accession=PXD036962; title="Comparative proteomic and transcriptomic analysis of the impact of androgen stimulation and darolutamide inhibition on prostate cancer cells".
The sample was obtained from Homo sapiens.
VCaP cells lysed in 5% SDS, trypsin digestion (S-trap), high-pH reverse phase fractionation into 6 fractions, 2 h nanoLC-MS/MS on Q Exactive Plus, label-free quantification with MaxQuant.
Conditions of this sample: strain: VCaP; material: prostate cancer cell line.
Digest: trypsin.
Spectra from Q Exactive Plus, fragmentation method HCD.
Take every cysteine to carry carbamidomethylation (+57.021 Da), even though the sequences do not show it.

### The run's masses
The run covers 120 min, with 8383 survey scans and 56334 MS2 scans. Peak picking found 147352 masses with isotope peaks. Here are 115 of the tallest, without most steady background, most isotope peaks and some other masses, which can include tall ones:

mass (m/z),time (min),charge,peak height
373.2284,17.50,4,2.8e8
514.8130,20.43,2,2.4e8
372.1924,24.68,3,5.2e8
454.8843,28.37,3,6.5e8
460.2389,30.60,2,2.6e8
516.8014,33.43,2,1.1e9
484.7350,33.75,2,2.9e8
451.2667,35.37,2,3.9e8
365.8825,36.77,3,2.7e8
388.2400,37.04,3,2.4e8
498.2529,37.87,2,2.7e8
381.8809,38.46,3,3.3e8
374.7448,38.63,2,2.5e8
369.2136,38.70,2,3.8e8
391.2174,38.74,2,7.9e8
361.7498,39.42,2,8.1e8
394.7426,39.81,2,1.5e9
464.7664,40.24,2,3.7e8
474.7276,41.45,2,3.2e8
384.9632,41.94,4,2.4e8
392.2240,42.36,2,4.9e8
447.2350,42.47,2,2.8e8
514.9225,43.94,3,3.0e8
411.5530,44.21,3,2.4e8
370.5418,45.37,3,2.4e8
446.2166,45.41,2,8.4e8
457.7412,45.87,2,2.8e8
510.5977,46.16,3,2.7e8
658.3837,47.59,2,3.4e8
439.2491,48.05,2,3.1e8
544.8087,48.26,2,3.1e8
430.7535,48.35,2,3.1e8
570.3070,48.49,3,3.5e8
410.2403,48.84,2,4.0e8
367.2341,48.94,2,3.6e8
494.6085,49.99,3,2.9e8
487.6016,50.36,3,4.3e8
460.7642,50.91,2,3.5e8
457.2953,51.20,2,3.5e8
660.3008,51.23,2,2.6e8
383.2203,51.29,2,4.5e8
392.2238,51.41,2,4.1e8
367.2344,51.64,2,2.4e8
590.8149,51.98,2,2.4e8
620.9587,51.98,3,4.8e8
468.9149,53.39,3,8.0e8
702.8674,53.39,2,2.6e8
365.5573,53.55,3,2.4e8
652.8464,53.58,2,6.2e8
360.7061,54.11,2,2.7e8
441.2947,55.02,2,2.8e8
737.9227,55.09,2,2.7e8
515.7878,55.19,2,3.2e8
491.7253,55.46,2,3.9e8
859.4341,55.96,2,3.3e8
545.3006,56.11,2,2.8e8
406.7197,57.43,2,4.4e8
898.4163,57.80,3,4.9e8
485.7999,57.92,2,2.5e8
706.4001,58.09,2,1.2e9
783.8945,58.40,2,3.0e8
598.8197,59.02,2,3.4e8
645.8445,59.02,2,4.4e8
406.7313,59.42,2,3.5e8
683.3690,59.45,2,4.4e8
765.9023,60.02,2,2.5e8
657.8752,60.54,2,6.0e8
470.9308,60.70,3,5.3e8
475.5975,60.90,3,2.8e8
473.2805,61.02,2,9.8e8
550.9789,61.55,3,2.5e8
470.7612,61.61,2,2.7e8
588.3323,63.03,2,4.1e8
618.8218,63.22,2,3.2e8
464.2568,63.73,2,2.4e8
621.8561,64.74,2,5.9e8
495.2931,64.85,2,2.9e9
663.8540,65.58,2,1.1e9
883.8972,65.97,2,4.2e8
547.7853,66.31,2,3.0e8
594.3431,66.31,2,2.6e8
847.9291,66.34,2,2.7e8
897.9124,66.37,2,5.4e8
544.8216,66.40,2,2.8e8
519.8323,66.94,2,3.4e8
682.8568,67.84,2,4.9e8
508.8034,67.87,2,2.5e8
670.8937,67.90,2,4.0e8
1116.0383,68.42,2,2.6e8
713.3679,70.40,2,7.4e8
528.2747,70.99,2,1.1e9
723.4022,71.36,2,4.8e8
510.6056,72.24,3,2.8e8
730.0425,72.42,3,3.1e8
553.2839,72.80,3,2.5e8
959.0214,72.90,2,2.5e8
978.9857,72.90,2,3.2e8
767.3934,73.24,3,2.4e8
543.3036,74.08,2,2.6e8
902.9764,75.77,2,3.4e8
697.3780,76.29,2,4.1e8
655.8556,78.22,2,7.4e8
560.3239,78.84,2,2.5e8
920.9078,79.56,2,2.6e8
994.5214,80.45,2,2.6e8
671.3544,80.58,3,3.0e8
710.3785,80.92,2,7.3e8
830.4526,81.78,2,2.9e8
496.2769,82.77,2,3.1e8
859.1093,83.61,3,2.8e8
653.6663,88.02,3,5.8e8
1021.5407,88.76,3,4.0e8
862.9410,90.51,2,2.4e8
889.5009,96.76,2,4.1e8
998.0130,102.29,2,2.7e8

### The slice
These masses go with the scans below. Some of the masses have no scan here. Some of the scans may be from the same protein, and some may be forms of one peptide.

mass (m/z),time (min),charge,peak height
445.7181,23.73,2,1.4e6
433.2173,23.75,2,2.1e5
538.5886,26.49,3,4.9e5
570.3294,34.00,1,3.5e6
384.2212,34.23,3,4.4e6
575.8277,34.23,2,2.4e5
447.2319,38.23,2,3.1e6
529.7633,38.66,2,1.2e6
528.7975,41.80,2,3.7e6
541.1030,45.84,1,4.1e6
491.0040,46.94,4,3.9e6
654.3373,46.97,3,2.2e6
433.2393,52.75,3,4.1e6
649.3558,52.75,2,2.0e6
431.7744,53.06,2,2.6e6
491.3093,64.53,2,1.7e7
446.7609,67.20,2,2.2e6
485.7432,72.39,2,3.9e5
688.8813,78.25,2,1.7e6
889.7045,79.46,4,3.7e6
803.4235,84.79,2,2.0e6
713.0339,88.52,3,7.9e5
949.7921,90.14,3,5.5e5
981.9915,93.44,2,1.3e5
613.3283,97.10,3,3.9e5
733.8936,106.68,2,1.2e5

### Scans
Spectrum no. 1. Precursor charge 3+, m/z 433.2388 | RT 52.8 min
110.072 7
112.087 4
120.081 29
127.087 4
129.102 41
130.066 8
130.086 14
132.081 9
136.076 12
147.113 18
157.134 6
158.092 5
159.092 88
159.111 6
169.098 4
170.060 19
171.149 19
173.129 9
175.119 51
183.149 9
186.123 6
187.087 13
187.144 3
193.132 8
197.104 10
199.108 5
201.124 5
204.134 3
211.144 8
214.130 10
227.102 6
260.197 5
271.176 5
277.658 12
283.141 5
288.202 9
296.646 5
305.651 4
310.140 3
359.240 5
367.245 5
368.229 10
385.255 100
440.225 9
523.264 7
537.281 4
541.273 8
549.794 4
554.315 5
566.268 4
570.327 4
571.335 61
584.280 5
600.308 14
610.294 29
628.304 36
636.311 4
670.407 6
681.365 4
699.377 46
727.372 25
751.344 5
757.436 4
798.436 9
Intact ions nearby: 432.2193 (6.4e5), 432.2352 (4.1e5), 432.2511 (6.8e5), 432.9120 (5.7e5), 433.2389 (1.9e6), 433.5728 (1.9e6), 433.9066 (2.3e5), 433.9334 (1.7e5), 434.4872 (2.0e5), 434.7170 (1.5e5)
Fragment matches:
  175.119 y1
  288.202 y2
  385.255 y3
  193.132 y3^2+
  571.335 y4
  670.407 y5
  757.436 y6
  214.130 b2
  440.225 b4
  541.273 b5
  628.304 b6
  727.372 b7
  158.092 y1-17
  271.176 y2-17
  367.245 y3-18
  368.229 y3-17
  277.658 y4-17^2+
  197.104 b2-17
  523.264 b5-18
  610.294 b6-18
  305.651 b6-18^2+
  600.308 a6
  699.377 a7
  183.149 int(PL-28)
  199.108 int(PE-28)
  211.144 int(PL)
  227.102 int(PE)
  112.087 imm R-17
  159.092 imm W
Candidates, best first:
1) GRPETSVWPLR | 99%

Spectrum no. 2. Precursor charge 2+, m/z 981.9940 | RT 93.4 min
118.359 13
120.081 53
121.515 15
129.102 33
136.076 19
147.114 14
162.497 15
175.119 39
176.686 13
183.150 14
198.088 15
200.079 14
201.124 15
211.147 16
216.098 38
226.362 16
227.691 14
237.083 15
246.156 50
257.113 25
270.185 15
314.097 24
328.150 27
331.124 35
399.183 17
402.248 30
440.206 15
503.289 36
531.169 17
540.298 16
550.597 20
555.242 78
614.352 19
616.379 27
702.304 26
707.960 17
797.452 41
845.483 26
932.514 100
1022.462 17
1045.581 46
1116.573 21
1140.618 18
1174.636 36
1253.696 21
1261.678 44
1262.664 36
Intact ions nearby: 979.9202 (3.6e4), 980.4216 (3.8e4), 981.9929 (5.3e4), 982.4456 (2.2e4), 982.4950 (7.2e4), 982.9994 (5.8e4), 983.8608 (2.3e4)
Fragment matches:
  175.119 y1
  246.156 y2
  402.248 y4
  503.289 y5
  616.379 y6
  845.483 y8
  932.514 y9
  1045.581 y10
  1174.636 y11
  1261.678 y12
  440.206 b4
  555.242 b5
  702.304 b6
  198.088 int(SQ-18)
  201.124 int(IS)
  216.098 int(SQ)
  331.124 int(SQD)
  120.081 imm F
Candidates, best first:
1) (pyro)-QISQDFSELSTQLTGVAR | 99%

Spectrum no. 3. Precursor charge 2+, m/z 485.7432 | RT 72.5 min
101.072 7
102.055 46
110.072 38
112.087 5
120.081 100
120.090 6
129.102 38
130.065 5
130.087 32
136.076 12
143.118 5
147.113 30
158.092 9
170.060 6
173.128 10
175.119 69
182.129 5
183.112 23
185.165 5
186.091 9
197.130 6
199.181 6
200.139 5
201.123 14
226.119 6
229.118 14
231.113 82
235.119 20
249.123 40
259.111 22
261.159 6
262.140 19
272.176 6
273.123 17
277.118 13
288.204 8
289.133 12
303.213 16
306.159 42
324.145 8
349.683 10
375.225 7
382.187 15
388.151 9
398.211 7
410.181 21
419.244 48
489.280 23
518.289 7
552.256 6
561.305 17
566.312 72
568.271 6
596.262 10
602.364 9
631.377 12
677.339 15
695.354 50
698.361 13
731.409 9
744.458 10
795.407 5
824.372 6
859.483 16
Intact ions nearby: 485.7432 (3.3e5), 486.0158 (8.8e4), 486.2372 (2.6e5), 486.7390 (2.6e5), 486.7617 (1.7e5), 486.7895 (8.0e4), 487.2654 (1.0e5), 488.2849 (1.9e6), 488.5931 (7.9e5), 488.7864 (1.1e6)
Fragment matches:
  147.113 y1
  262.140 y2
  375.225 y3
  561.305 y4
  698.361 y5
  349.683 y5^2+
  795.407 y6
  398.211 y6^2+
  273.123 b2
  410.181 b3
  596.262 b4
  824.372 b6
  129.102 y1-18
  130.087 y1-17
  382.187 a3
  552.256 int(HWLD)
  110.072 imm H
  120.081 imm F
Candidates, best first:
1) (fo)-FPHWLDK | 80%

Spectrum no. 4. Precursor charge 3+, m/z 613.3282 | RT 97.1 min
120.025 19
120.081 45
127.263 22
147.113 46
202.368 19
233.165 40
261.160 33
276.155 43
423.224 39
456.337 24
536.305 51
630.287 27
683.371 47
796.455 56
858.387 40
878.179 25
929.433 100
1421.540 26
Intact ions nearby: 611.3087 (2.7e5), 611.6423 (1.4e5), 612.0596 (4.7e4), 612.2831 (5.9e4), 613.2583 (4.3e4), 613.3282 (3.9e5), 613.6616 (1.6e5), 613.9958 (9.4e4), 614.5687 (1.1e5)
Fragment matches:
  147.113 y1
  276.155 y2
  423.224 y3
  536.305 y4
  683.371 y5
  796.455 y6
  630.287 b5
  858.387 b7
  929.433 b8
  233.165 int(LF-28)
  261.160 int(LF)
  120.081 imm F
Candidates, best first:
1) SQREELDAILFIFEK | 99%

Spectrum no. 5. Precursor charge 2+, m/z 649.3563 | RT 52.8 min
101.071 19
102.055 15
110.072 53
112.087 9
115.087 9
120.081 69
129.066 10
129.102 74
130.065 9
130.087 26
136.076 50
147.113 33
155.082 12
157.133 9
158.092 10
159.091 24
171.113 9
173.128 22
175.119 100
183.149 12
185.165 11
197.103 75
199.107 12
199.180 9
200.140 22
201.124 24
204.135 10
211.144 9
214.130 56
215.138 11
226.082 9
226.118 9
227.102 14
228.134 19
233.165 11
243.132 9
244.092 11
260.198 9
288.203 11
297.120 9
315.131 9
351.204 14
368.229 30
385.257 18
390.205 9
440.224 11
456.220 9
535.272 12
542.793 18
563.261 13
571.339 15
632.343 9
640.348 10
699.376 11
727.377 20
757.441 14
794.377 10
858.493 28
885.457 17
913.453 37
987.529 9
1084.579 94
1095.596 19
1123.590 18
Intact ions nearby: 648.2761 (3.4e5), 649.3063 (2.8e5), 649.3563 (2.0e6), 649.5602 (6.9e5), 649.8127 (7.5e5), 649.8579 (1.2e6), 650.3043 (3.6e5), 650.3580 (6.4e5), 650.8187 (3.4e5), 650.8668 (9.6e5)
The same neutral mass as scan 1, at another charge and at about the same time. Shared peaks include scan 1's b2, b4, b7, y1, y2, y3, y4 and y6.
Fragment matches:
  175.119 y1
  288.203 y2
  385.257 y3
  571.339 y4
  757.441 y6
  858.493 y7
  987.529 y8
  1084.579 y9
  542.793 y9^2+
  214.130 b2
  440.224 b4
  727.377 b7
  913.453 b8
  1123.590 b10
  158.092 y1-17
  368.229 y3-17
  197.103 b2-17
  699.376 a7
  885.457 a8
  1095.596 a10
  640.348 precursor-18^2+
  183.149 int(PL-28)
  199.107 int(PE-28)
  211.144 int(PL)
  227.102 int(PE)
  102.055 imm E
  112.087 imm R-17
  159.091 imm W
Candidates, best first:
1) GRPETSVWPLR | 99%

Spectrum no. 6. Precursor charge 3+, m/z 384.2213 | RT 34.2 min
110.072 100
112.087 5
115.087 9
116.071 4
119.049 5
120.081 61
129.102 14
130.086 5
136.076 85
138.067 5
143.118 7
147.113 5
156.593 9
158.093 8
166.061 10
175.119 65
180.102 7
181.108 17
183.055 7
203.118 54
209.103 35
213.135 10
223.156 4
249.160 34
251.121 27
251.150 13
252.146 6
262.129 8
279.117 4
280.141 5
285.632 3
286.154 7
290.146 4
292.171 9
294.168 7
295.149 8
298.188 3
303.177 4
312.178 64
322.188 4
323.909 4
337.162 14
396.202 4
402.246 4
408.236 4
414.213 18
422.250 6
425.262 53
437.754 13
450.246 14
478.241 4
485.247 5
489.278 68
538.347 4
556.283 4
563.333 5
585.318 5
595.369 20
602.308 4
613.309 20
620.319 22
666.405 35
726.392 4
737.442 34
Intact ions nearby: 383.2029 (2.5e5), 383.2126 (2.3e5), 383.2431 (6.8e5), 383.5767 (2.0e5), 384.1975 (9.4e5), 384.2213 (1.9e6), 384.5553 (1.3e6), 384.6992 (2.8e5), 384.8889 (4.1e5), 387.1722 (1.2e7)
Fragment matches:
  175.119 y1
  312.178 y2
  156.593 y2^2+
  425.262 y3
  213.135 y3^2+
  538.347 y4
  595.369 y5
  298.188 y5^2+
  666.405 y6
  737.442 y7
  437.754 y8^2+
  292.171 y8^3+
  414.213 b3
  485.247 b4
  556.283 b5
  613.309 b6
  726.392 b7
  158.093 y1-17
  294.168 y2-18
  295.149 y2-17
  408.236 y3-17
  396.202 b3-18
  249.160 a2
  585.318 a6
  181.108 int(HA-28)
  209.103 int(HA)
  223.156 int(IH-28)
  251.150 int(IH)
  280.141 int(HAA)
  322.188 int(IHA)
  337.162 int(HAAG)
  110.072 imm H
  112.087 imm R-17
  136.076 imm Y
Candidates, best first:
1) YIHAAGIIHR | 99%

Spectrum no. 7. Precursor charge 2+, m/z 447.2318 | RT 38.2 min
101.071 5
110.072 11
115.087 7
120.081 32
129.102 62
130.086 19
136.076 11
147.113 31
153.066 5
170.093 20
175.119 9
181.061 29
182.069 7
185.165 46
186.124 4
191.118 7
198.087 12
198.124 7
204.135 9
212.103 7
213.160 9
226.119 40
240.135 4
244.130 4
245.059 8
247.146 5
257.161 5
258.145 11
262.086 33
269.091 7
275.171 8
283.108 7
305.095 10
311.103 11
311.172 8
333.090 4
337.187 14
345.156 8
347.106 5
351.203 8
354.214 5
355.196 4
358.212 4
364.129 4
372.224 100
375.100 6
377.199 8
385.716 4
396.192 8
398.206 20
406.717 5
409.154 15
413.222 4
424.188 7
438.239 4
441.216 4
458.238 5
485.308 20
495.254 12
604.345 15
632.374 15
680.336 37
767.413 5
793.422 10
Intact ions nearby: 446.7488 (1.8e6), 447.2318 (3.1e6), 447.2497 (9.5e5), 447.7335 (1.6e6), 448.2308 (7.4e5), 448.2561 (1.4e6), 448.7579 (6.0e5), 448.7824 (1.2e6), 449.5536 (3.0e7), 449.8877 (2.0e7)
Fragment matches:
  147.113 y1
  275.171 y2
  372.224 y3
  485.308 y4
  632.374 y5
  262.086 b2
  409.154 b3
  129.102 y1-18
  130.086 y1-17
  257.161 y2-18
  258.145 y2-17
  354.214 y3-18
  355.196 y3-17
  198.087 b2-64
  245.059 b2-17
  345.156 b3-64
  458.238 b4-64
  358.212 int(FLP)
  101.071 imm Q
  120.081 imm F
Candidates, best first:
1) NM(ox)FLPQK | 99%

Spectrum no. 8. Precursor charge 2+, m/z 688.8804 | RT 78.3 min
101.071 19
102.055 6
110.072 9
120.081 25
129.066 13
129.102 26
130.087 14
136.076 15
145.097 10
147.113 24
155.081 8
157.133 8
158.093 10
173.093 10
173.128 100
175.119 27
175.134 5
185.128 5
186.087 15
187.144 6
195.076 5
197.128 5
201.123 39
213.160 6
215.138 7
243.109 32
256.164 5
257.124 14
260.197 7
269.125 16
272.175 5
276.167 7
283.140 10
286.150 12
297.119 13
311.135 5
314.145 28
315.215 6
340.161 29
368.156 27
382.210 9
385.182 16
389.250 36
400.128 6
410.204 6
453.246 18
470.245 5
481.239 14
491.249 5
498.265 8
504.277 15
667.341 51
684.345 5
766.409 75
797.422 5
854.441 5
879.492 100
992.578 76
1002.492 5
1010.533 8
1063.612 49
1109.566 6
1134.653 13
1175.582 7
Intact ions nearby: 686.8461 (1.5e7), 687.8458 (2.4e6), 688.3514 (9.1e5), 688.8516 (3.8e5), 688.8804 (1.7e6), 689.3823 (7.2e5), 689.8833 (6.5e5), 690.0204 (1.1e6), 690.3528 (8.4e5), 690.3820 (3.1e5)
Fragment matches:
  175.119 y1
  276.167 y2
  389.250 y3
  504.277 y4
  667.341 y5
  766.409 y6
  879.492 y7
  992.578 y8
  1063.612 y9
  1134.653 y10
  129.066 b2
  243.109 b3
  314.145 b4
  385.182 b5
  498.265 b6
  158.093 y1-17
  297.119 b4-17
  368.156 b5-17
  481.239 b6-17
  101.071 a2
  286.150 a4
  157.133 int(AL-28)
  185.128 int(AL)
  186.087 int(AN)
  187.144 int(IT-28)
  197.128 int(IT-18)
  213.160 int(LV)
  215.138 int(IT)
  256.164 int(AAL)
  257.124 int(ANA)
  491.249 int(LVYD)
  136.076 imm Y
Candidates, best first:
1) GANAALLVYDITR | 99%

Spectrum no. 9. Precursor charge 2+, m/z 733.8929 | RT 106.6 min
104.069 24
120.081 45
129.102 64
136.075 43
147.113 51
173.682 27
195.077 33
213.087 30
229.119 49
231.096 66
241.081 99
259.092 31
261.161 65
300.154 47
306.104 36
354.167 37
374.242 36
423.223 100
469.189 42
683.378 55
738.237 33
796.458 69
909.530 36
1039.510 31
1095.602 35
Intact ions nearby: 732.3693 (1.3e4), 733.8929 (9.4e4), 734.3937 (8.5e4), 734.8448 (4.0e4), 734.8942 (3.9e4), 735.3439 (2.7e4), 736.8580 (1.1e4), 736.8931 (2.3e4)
Relative to scan 4, this peptide measures about 371.19 Da lighter. Recurring here: scan 4's y1, y3, y5 and y6. Shifted by that mass: that scan's b5 to 259.092 (b2 here).
Fragment matches:
  147.113 y1
  423.223 y3
  683.378 y5
  796.458 y6
  1095.602 y9
  259.092 b2
  129.102 y1-18
  241.081 b2-18
  354.167 b3-18
  469.189 b4-18
  231.096 a2
  229.119 int(LD)
  261.161 int(LF)
  300.154 int(LDA)
  374.242 int(ILF)
  120.081 imm F
Candidates, best first:
1) EELDAILFIFEK | 99%

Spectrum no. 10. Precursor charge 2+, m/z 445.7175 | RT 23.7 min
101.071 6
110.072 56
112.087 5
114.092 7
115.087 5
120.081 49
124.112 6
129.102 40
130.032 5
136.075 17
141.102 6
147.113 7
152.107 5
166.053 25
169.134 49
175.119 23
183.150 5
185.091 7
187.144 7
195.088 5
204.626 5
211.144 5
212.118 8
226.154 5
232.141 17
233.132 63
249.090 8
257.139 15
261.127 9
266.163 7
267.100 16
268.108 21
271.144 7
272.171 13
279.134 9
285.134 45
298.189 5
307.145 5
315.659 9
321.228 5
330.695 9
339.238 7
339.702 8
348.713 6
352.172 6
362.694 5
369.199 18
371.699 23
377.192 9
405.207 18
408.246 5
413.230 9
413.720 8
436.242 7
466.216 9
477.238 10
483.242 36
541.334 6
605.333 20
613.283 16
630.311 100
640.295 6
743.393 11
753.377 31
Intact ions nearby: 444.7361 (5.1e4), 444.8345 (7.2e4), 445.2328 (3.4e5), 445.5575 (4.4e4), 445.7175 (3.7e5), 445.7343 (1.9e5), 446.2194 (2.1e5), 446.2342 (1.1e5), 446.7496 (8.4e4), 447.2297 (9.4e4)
Fragment matches:
  175.119 y1
  232.141 y2
  369.199 y3
  483.242 y4
  630.311 y5
  315.659 y5^2+
  743.393 y6
  261.127 b2
  352.172 y3-17
  466.216 y4-17
  613.283 y5-17
  307.145 y5-17^2+
  233.132 a2
  413.720 precursor-64^2+
  195.088 int(HG)
  110.072 imm H
  112.087 imm R-17
  120.081 imm F
Candidates, best first:
1) M(ox)IFNHGR | 99%

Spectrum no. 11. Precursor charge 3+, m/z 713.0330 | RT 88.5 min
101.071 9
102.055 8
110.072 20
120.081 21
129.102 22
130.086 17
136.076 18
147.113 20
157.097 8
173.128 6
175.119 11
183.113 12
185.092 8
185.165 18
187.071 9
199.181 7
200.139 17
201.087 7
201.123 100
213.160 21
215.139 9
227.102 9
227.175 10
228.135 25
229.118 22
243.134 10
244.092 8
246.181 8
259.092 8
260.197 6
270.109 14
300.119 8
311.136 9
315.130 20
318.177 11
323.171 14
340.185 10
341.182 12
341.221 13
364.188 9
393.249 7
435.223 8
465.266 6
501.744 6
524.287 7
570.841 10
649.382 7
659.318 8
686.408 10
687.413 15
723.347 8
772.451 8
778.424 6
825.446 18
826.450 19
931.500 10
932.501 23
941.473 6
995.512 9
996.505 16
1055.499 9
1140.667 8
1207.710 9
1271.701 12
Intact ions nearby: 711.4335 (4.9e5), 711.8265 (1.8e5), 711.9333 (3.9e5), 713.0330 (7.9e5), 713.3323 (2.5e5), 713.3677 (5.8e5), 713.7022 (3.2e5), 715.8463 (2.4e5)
Fragment matches:
  147.113 y1
  318.177 y3
  1271.701 y12
  229.118 b2
  129.102 y1-18
  130.086 y1-17
  1207.710 y12-64
  201.123 a2
  102.055 imm E
  110.072 imm H
Candidates, best first:
1) DLEEELHPGEVLVM(ox)LVGNK | 60%

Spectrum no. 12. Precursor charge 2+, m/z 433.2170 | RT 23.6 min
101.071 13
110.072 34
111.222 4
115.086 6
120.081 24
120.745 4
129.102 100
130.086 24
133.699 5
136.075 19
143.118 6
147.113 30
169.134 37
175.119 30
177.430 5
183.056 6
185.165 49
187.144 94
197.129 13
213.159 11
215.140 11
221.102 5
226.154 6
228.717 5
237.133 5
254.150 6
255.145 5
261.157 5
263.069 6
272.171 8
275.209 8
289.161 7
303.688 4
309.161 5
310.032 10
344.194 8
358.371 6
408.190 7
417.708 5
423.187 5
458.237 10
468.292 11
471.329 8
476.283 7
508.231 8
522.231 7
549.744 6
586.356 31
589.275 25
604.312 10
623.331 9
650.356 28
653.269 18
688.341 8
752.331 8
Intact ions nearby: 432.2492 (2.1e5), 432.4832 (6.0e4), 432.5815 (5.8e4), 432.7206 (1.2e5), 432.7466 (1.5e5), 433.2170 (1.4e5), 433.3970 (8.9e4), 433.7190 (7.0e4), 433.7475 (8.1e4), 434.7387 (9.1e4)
Fragment matches:
  147.113 y1
  261.157 y2
  408.190 y3
  522.231 y4
  653.269 y5
  752.331 y6
  213.159 b2
  344.194 b3
  458.237 b4
  129.102 y1-18
  130.086 y1-17
  589.275 y5-64
  688.341 y6-64
  185.165 a2
Candidates, best first:
1) IVMNM(ox)NK | 99%

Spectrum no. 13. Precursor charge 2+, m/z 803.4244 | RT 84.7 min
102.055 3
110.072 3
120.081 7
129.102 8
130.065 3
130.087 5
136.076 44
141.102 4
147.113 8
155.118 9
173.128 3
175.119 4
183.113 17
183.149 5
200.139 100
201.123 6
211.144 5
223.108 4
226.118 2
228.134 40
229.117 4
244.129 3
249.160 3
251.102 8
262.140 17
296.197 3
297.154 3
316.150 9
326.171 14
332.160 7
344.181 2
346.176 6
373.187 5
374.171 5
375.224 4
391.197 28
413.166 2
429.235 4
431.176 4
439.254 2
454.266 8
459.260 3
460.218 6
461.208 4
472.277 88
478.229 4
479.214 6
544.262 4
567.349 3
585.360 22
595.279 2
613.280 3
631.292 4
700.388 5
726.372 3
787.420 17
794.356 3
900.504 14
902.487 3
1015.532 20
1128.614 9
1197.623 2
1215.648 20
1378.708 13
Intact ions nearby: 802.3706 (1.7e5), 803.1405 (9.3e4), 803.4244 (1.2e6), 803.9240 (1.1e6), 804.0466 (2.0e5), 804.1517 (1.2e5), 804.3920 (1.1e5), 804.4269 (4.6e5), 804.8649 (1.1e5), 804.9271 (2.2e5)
Fragment matches:
  147.113 y1
  262.140 y2
  375.224 y3
  472.277 y4
  585.360 y5
  700.388 y6
  787.420 y7
  900.504 y8
  1015.532 y9
  1128.614 y10
  1215.648 y11
  1378.708 y12
  228.134 b2
  391.197 b3
  478.229 b4
  129.102 y1-18
  130.087 y1-17
  244.129 y2-18
  454.266 y4-18
  567.349 y5-18
  373.187 b3-18
  374.171 b3-17
  460.218 b4-18
  461.208 b4-17
  200.139 a2
  173.128 int(SL-28)
  183.113 int(SL-18)
  183.149 int(LP-28)
  201.123 int(SL)
  211.144 int(LP)
  223.108 int(YS-28)
  229.117 int(LD)
  251.102 int(YS)
  316.150 int(SLD)
  326.171 int(DLP)
  429.235 int(SLDL)
  431.176 int(DLSD)
  439.254 int(DLPL)
  479.214 int(YSLD)
  136.076 imm Y
Candidates, best first:
1) NLYSLDLSDLPLDK | 99%

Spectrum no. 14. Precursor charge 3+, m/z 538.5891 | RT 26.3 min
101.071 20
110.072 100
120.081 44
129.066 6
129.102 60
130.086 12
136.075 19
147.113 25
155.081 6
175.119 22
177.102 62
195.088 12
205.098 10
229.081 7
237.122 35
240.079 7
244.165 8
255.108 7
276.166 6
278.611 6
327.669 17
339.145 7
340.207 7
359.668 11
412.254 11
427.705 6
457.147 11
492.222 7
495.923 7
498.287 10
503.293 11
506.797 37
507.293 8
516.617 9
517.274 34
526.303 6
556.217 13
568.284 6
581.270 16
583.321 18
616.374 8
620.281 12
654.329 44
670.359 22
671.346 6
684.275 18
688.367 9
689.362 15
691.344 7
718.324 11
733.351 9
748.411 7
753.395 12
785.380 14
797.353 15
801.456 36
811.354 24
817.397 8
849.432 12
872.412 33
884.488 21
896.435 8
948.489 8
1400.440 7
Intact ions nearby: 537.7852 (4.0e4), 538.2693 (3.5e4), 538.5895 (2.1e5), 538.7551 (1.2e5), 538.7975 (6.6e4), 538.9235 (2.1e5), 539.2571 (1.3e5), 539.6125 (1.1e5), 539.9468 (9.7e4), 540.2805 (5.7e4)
Fragment matches:
  175.119 y1
  276.166 y2
  581.270 y5
  718.324 y6
  359.668 y6^2+
  817.397 y7
  195.088 b2
  457.147 b4
  229.081 b4^2+
  556.217 b5
  278.611 b5^2+
  684.275 b6
  797.353 b7
  896.435 b8
  517.274 y5-64
  654.329 y6-64
  327.669 y6-64^2+
  753.395 y7-64
  492.222 b5-64
  620.281 b6-64
  101.071 imm Q
  110.072 imm H
Candidates, best first:
1) HGDM(ox)VQLVHGM(ox)TTR | 99%
Further peaks fit a co-eluting peptide: KM(ox)GQLASGIR (2+, m/z 538.80): y5 503.293, y6 616.374, y8 801.456, y9 948.489

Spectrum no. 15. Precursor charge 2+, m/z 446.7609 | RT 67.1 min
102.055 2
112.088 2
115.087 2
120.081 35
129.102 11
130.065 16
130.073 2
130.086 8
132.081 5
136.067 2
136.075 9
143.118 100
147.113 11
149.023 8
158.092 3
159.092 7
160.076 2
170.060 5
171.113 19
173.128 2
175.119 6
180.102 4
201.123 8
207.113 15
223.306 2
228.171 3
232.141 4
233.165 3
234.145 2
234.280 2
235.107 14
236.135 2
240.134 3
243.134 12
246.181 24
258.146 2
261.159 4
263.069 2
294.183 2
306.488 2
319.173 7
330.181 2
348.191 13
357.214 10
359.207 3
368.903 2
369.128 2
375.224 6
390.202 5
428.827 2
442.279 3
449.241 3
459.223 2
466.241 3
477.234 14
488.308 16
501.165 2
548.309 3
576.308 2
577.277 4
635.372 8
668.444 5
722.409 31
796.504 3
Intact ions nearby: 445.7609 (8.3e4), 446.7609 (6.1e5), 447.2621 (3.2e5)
Fragment matches:
  147.113 y1
  246.181 y2
  375.224 y3
  488.308 y4
  635.372 y5
  722.409 y6
  171.113 b2
  258.146 b3
  129.102 y1-18
  130.086 y1-17
  228.171 y2-18
  357.214 y3-18
  240.134 b3-18
  143.118 a2
  173.128 int(LS-28)
  201.123 int(LS)
  207.113 int(SF-28)
  233.165 int(FL-28)
  235.107 int(SF)
  243.134 int(LE)
  261.159 int(FL)
  330.181 int(LSF-18)
  348.191 int(LSF)
  390.202 int(FLE)
  477.234 int(SFLE)
  102.055 imm E
  120.081 imm F
Candidates, best first:
1) GLSFLEVK | 99%

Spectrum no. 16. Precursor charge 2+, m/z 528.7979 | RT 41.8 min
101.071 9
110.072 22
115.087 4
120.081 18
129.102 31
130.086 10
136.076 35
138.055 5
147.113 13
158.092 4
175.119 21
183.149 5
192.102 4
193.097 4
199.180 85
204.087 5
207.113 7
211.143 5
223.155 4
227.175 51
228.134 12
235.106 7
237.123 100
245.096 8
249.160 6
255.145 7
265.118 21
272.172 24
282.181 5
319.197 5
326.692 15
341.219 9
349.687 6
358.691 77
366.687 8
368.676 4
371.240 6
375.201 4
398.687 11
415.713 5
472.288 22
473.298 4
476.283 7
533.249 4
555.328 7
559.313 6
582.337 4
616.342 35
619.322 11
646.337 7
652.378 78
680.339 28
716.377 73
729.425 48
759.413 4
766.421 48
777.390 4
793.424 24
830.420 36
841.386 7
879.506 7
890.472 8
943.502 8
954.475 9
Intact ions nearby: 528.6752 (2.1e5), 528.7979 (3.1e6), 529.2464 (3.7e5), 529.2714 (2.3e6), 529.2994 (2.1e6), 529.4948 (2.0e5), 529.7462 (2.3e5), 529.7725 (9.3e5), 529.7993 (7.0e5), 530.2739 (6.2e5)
Fragment matches:
  175.119 y1
  272.172 y2
  371.240 y3
  472.288 y4
  619.322 y5
  716.377 y6
  358.691 y6^2+
  830.420 y7
  415.713 y7^2+
  943.502 y8
  227.175 b2
  341.219 b3
  158.092 y1-17
  255.145 y2-17
  228.134 y4-17^2+
  555.328 y5-64
  652.378 y6-64
  326.692 y6-64^2+
  349.687 y6-18^2+
  766.421 y7-64
  879.506 y8-64
  199.180 a2
Candidates, best first:
1) ILNPM(ox)TVPR | 99%

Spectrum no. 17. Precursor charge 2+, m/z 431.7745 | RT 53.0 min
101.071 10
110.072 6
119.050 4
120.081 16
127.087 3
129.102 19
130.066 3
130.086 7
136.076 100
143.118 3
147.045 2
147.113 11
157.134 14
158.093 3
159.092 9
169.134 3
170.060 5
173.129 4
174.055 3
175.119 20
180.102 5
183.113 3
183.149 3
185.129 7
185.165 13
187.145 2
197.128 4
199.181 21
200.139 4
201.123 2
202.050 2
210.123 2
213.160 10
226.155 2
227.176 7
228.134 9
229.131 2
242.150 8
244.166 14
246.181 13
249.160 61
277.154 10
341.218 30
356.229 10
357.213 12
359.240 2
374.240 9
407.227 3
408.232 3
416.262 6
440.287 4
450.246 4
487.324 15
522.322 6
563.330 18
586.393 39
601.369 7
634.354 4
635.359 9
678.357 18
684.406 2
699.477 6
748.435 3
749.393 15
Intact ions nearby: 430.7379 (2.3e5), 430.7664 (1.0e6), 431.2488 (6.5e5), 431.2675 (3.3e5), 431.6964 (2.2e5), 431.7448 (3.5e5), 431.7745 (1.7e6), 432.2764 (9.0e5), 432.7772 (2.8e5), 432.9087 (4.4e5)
Fragment matches:
  147.113 y1
  246.181 y2
  374.240 y3
  487.324 y4
  244.166 y4^2+
  586.393 y5
  699.477 y6
  277.154 b2
  129.102 y1-18
  130.086 y1-17
  356.229 y3-18
  357.213 y3-17
  249.160 a2
  185.165 int(IV-28)
  200.139 int(QV-28)
  213.160 int(IV)
  228.134 int(QV)
  242.150 int(IQ)
  341.218 int(VIQ)
  440.287 int(VIQV)
  101.071 imm Q
  136.076 imm Y
Candidates, best first:
1) YIVIQVK | 99%

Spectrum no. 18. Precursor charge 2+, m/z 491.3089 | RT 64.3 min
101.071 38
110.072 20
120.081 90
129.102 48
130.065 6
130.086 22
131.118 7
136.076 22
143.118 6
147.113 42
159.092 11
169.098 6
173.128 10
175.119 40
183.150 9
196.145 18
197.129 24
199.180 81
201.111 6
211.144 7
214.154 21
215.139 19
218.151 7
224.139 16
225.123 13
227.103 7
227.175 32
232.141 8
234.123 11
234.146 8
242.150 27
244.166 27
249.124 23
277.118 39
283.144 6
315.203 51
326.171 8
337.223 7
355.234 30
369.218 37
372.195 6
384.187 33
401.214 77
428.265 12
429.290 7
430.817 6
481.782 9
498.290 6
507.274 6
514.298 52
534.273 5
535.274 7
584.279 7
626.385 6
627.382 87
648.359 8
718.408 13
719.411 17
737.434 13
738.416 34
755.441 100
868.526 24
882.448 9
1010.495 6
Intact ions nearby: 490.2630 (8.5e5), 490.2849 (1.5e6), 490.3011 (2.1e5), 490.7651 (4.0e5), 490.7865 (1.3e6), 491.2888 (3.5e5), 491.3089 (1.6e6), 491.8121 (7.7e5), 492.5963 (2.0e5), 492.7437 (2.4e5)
Fragment matches:
  175.119 y1
  401.214 y3
  514.298 y4
  627.382 y5
  755.441 y6
  868.526 y7
  227.175 b2
  355.234 b3
  384.187 y3-17
  737.434 y6-18
  738.416 y6-17
  369.218 y6-18^2+
  337.223 b3-18
  199.180 a2
  183.150 int(LP-28)
  211.144 int(LP)
  214.154 int(LQ-28)
  227.103 int(PE)
  242.150 int(LQ)
  101.071 imm Q
Candidates, best first:
1) ILQLLPER | 99%

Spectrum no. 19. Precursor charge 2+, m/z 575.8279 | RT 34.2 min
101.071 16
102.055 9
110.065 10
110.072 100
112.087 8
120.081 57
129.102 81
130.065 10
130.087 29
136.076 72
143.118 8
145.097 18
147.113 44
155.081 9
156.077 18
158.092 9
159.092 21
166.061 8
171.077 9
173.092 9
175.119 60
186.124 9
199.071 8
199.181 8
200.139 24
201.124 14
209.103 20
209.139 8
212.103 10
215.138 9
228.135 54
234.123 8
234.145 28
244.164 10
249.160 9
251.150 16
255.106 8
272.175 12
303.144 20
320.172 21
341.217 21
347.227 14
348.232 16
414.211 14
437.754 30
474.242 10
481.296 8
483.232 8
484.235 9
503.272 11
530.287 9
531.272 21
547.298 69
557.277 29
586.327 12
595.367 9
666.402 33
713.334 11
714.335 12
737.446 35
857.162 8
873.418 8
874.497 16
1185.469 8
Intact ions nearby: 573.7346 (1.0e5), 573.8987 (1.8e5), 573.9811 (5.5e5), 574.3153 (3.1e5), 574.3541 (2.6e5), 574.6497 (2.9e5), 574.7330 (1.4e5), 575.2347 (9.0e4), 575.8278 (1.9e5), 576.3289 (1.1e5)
The same neutral mass as scan 6, in a different charge state and at about the same time. Shared peaks include scan 6's b3, y1, y5, y6, y7 and y8^2+.
Fragment matches:
  175.119 y1
  595.367 y5
  666.402 y6
  737.446 y7
  874.497 y8
  437.754 y8^2+
  414.211 b3
  158.092 y1-17
  249.160 a2
  110.072 imm H
  112.087 imm R-17
  136.076 imm Y
Candidates, best first:
1) YIHAAGIIHR | 98%

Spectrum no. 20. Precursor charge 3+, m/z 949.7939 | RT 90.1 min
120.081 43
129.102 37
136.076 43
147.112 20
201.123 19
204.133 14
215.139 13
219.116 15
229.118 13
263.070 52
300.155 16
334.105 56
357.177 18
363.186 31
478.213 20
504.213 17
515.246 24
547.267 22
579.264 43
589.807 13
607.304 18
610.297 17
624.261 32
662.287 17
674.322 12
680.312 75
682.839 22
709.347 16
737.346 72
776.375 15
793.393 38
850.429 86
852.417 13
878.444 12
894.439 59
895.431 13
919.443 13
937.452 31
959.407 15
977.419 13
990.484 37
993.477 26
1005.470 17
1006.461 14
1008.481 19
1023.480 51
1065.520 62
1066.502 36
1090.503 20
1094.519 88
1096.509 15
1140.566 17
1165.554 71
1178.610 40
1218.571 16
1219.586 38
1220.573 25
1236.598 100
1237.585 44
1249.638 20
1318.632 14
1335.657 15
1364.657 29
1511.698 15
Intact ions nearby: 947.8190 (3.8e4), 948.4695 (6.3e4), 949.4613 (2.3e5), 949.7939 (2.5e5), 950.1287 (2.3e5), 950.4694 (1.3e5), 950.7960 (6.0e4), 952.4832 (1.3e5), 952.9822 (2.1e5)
Fragment matches:
  147.112 y1
  363.186 y3
  478.213 y4
  579.264 y5
  680.312 y6
  793.393 y7
  894.439 y8
  1023.480 y9
  1094.519 y10
  1165.554 y11
  1236.598 y12
  1335.657 y13
  229.118 b2
  624.261 b5
  737.346 b6
  850.429 b7
  937.452 b8
  1065.520 b10
  1178.610 b11
  589.807 b11^2+
  1249.638 b12
  1364.657 b13
  682.839 b13^2+
  1511.698 b14
  129.102 y1-18
  776.375 y7-17
  1005.470 y9-18
  1006.461 y9-17
  1218.571 y12-18
  1318.632 y13-17
  919.443 b8-18
  990.484 b9-18
  201.123 a2
  709.347 a6
  215.139 int(TI)
  263.070 int(DM(ox))
  300.155 int(LAD)
  334.105 int(ADM(ox))
  357.177 int(GLAD)
Candidates, best first:
1) DLEEHIISAGLADM(ox)VAAAETITTDSEK isolated at M+1 | 99%

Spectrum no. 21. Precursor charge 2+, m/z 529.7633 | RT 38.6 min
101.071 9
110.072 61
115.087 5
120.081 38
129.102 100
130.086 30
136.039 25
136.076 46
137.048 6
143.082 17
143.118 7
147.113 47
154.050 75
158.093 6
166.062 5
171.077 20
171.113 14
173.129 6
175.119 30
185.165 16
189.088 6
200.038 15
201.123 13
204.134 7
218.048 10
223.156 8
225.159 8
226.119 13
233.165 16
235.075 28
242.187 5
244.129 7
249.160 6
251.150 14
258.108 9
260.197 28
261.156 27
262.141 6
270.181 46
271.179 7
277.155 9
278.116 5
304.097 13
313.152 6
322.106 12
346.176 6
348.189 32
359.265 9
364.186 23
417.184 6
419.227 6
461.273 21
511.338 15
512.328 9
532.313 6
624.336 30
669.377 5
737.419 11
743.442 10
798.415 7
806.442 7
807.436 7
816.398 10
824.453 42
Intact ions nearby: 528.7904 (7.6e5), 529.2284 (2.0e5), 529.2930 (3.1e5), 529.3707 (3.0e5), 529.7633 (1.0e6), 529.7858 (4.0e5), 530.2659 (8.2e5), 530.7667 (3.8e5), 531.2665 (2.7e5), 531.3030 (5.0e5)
Fragment matches:
  147.113 y1
  261.156 y2
  348.189 y3
  461.273 y4
  624.336 y5
  737.419 y6
  824.453 y7
  235.075 b2
  322.106 b3
  129.102 y1-18
  130.086 y1-17
  244.129 y2-17
  806.442 y7-18
  171.077 b2-64
  258.108 b3-64
  304.097 b3-18
  417.184 b4-18
  346.176 int(SLY-18)
  364.186 int(SLY)
  136.076 imm Y
Candidates, best first:
1) SM(ox)SLYLSNK | 99%

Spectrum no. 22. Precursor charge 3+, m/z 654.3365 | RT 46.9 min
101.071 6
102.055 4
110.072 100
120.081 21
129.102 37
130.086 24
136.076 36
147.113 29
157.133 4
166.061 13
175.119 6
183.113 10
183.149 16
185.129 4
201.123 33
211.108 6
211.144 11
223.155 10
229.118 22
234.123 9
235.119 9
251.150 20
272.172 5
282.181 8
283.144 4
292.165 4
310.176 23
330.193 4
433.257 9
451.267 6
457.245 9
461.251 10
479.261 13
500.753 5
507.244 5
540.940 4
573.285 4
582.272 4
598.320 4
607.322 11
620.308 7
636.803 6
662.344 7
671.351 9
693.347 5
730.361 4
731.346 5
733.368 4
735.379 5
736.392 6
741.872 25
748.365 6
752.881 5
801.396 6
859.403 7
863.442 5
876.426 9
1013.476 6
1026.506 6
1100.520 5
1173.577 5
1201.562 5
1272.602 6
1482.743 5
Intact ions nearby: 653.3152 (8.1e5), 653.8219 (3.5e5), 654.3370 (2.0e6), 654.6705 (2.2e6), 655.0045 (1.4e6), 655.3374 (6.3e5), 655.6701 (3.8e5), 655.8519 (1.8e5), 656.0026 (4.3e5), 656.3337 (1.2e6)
Fragment matches:
  147.113 y1
  310.176 y2
  457.245 y3
  620.308 y4
  748.365 y5
  876.426 y6
  1013.476 y7
  507.244 y7^2+
  1100.520 y8
  1201.562 y9
  1272.602 y10
  636.803 y10^2+
  693.347 y11^2+
  1482.743 y12
  741.872 y12^2+
  229.118 b2
  479.261 b4
  607.322 b11^2+
  671.351 b12^2+
  752.881 b13^2+
  129.102 y1-18
  130.086 y1-17
  292.165 y2-18
  731.346 y5-17
  859.403 y6-17
  801.396 y13-18^2+
  211.108 b2-18
  461.251 b4-18
  598.320 b11-18^2+
  662.344 b12-18^2+
  102.055 a1
  201.123 a2
  451.267 a4
  157.133 int(LA-28)
  183.149 int(PL-28)
  185.129 int(LA)
  211.144 int(PL)
  223.155 int(IH-28)
  235.119 int(HP)
  251.150 int(IH)
  282.181 int(PLA)
  101.071 imm Q
  110.072 imm H
  120.081 imm F
  136.076 imm Y
Candidates, best first:
1) EVIHPLATSHQQYFYK | 99%

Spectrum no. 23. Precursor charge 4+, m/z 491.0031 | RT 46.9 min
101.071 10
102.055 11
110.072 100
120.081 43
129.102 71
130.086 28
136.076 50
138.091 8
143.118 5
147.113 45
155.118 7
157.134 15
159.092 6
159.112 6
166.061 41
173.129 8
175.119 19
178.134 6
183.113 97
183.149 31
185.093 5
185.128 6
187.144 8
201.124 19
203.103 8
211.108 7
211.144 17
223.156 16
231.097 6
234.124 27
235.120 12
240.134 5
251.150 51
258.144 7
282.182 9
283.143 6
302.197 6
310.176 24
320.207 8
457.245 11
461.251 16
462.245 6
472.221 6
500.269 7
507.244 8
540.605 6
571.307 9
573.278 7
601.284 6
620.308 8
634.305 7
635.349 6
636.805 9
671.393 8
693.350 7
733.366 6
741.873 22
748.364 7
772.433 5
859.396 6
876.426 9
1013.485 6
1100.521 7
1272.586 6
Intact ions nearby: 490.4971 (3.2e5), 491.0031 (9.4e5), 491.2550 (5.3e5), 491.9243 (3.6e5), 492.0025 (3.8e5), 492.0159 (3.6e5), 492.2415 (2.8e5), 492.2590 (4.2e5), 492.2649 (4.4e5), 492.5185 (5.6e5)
Same neutral mass as scan 22, in a different charge state and at about the same time. The peaks in common include scan 22's y5, y6, y7, y7^2+, y8, y10^2+, y11^2+ and y12^2+.
Fragment matches:
  147.113 y1
  310.176 y2
  457.245 y3
  620.308 y4
  748.364 y5
  876.426 y6
  1013.485 y7
  507.244 y7^2+
  1100.521 y8
  601.284 y9^2+
  636.805 y10^2+
  693.350 y11^2+
  741.873 y12^2+
  540.605 y13^3+
  240.134 b4^2+
  129.102 y1-18
  130.086 y1-17
  859.396 y6-17
  733.366 y12-17^2+
  211.108 b2-18
  461.251 b4-18
  671.393 b6-18
  102.055 a1
  201.124 a2
  157.134 int(LA-28)
  183.149 int(PL-28)
  185.128 int(LA)
  211.144 int(PL)
  223.156 int(IH-28)
  235.120 int(HP)
  251.150 int(IH)
  282.182 int(PLA)
  101.071 imm Q
  110.072 imm H
  120.081 imm F
  136.076 imm Y
Candidates, best first:
1) EVIHPLATSHQQYFYK | 99%

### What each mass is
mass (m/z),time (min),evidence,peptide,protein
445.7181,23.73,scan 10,M(ox)IFNHGR,GLMN
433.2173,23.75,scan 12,IVMNM(ox)NK,HSD17B12
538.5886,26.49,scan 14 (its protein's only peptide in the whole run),HGDM(ox)VQLVHGM(ox)TTR,POMT1 (rests on one peptide)
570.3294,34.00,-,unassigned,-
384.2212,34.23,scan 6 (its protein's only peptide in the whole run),YIHAAGIIHR,MAPK12 (rests on one peptide)
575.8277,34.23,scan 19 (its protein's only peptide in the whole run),YIHAAGIIHR,MAPK12 (rests on one peptide)
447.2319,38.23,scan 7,NM(ox)FLPQK,CUL5
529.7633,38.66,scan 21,SM(ox)SLYLSNK,COG3
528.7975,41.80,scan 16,ILNPM(ox)TVPR,COG3
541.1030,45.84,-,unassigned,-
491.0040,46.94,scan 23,EVIHPLATSHQQYFYK,STEAP1 (or a close relative)
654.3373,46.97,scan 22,EVIHPLATSHQQYFYK,STEAP1 (or a close relative)
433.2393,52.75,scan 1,GRPETSVWPLR,ZBTB10
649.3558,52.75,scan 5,GRPETSVWPLR,ZBTB10
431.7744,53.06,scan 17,YIVIQVK,RALGAPA1
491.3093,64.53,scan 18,ILQLLPER,RALGAPA1
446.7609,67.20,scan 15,GLSFLEVK,NGDN
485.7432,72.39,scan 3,(fo)-FPHWLDK (uncertain),"STEAP1 (or a close relative), if the peptide is right"
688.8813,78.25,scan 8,GANAALLVYDITR,RAB17
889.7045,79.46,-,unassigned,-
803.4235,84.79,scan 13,NLYSLDLSDLPLDK,RALGAPA1
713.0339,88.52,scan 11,DLEEELHPGEVLVM(ox)LVGNK (uncertain),"RAB17, if the peptide is right"
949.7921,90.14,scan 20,DLEEHIISAGLADM(ox)VAAAETITTDSEK isolated at M+1,CUL5
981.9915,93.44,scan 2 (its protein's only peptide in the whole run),(pyro)-QISQDFSELSTQLTGVAR,MON1A (rests on one peptide)
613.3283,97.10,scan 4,SQREELDAILFIFEK,RALGAPA1
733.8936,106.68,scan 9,EELDAILFIFEK,RALGAPA1

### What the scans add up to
- Scans 4, 9, 13, 17 and 18: 5 peptides of Ral GTPase-activating protein subunit alpha-1 (RALGAPA1, Q6GYQ0). These scans cover residues 76-98, 217-223 and 676-689 of its 2036 residues.
- Scans 7 and 20: 2 peptides of Cullin-5 (CUL5, Q93034). These scans cover residues 313-339 and 744-750 of its 780 residues.
- Scans 16 and 21: 2 peptides of Conserved oligomeric Golgi complex subunit 3 (COG3, Q96JB2). These scans cover residues 649-657 and 767-775 of its 828 residues.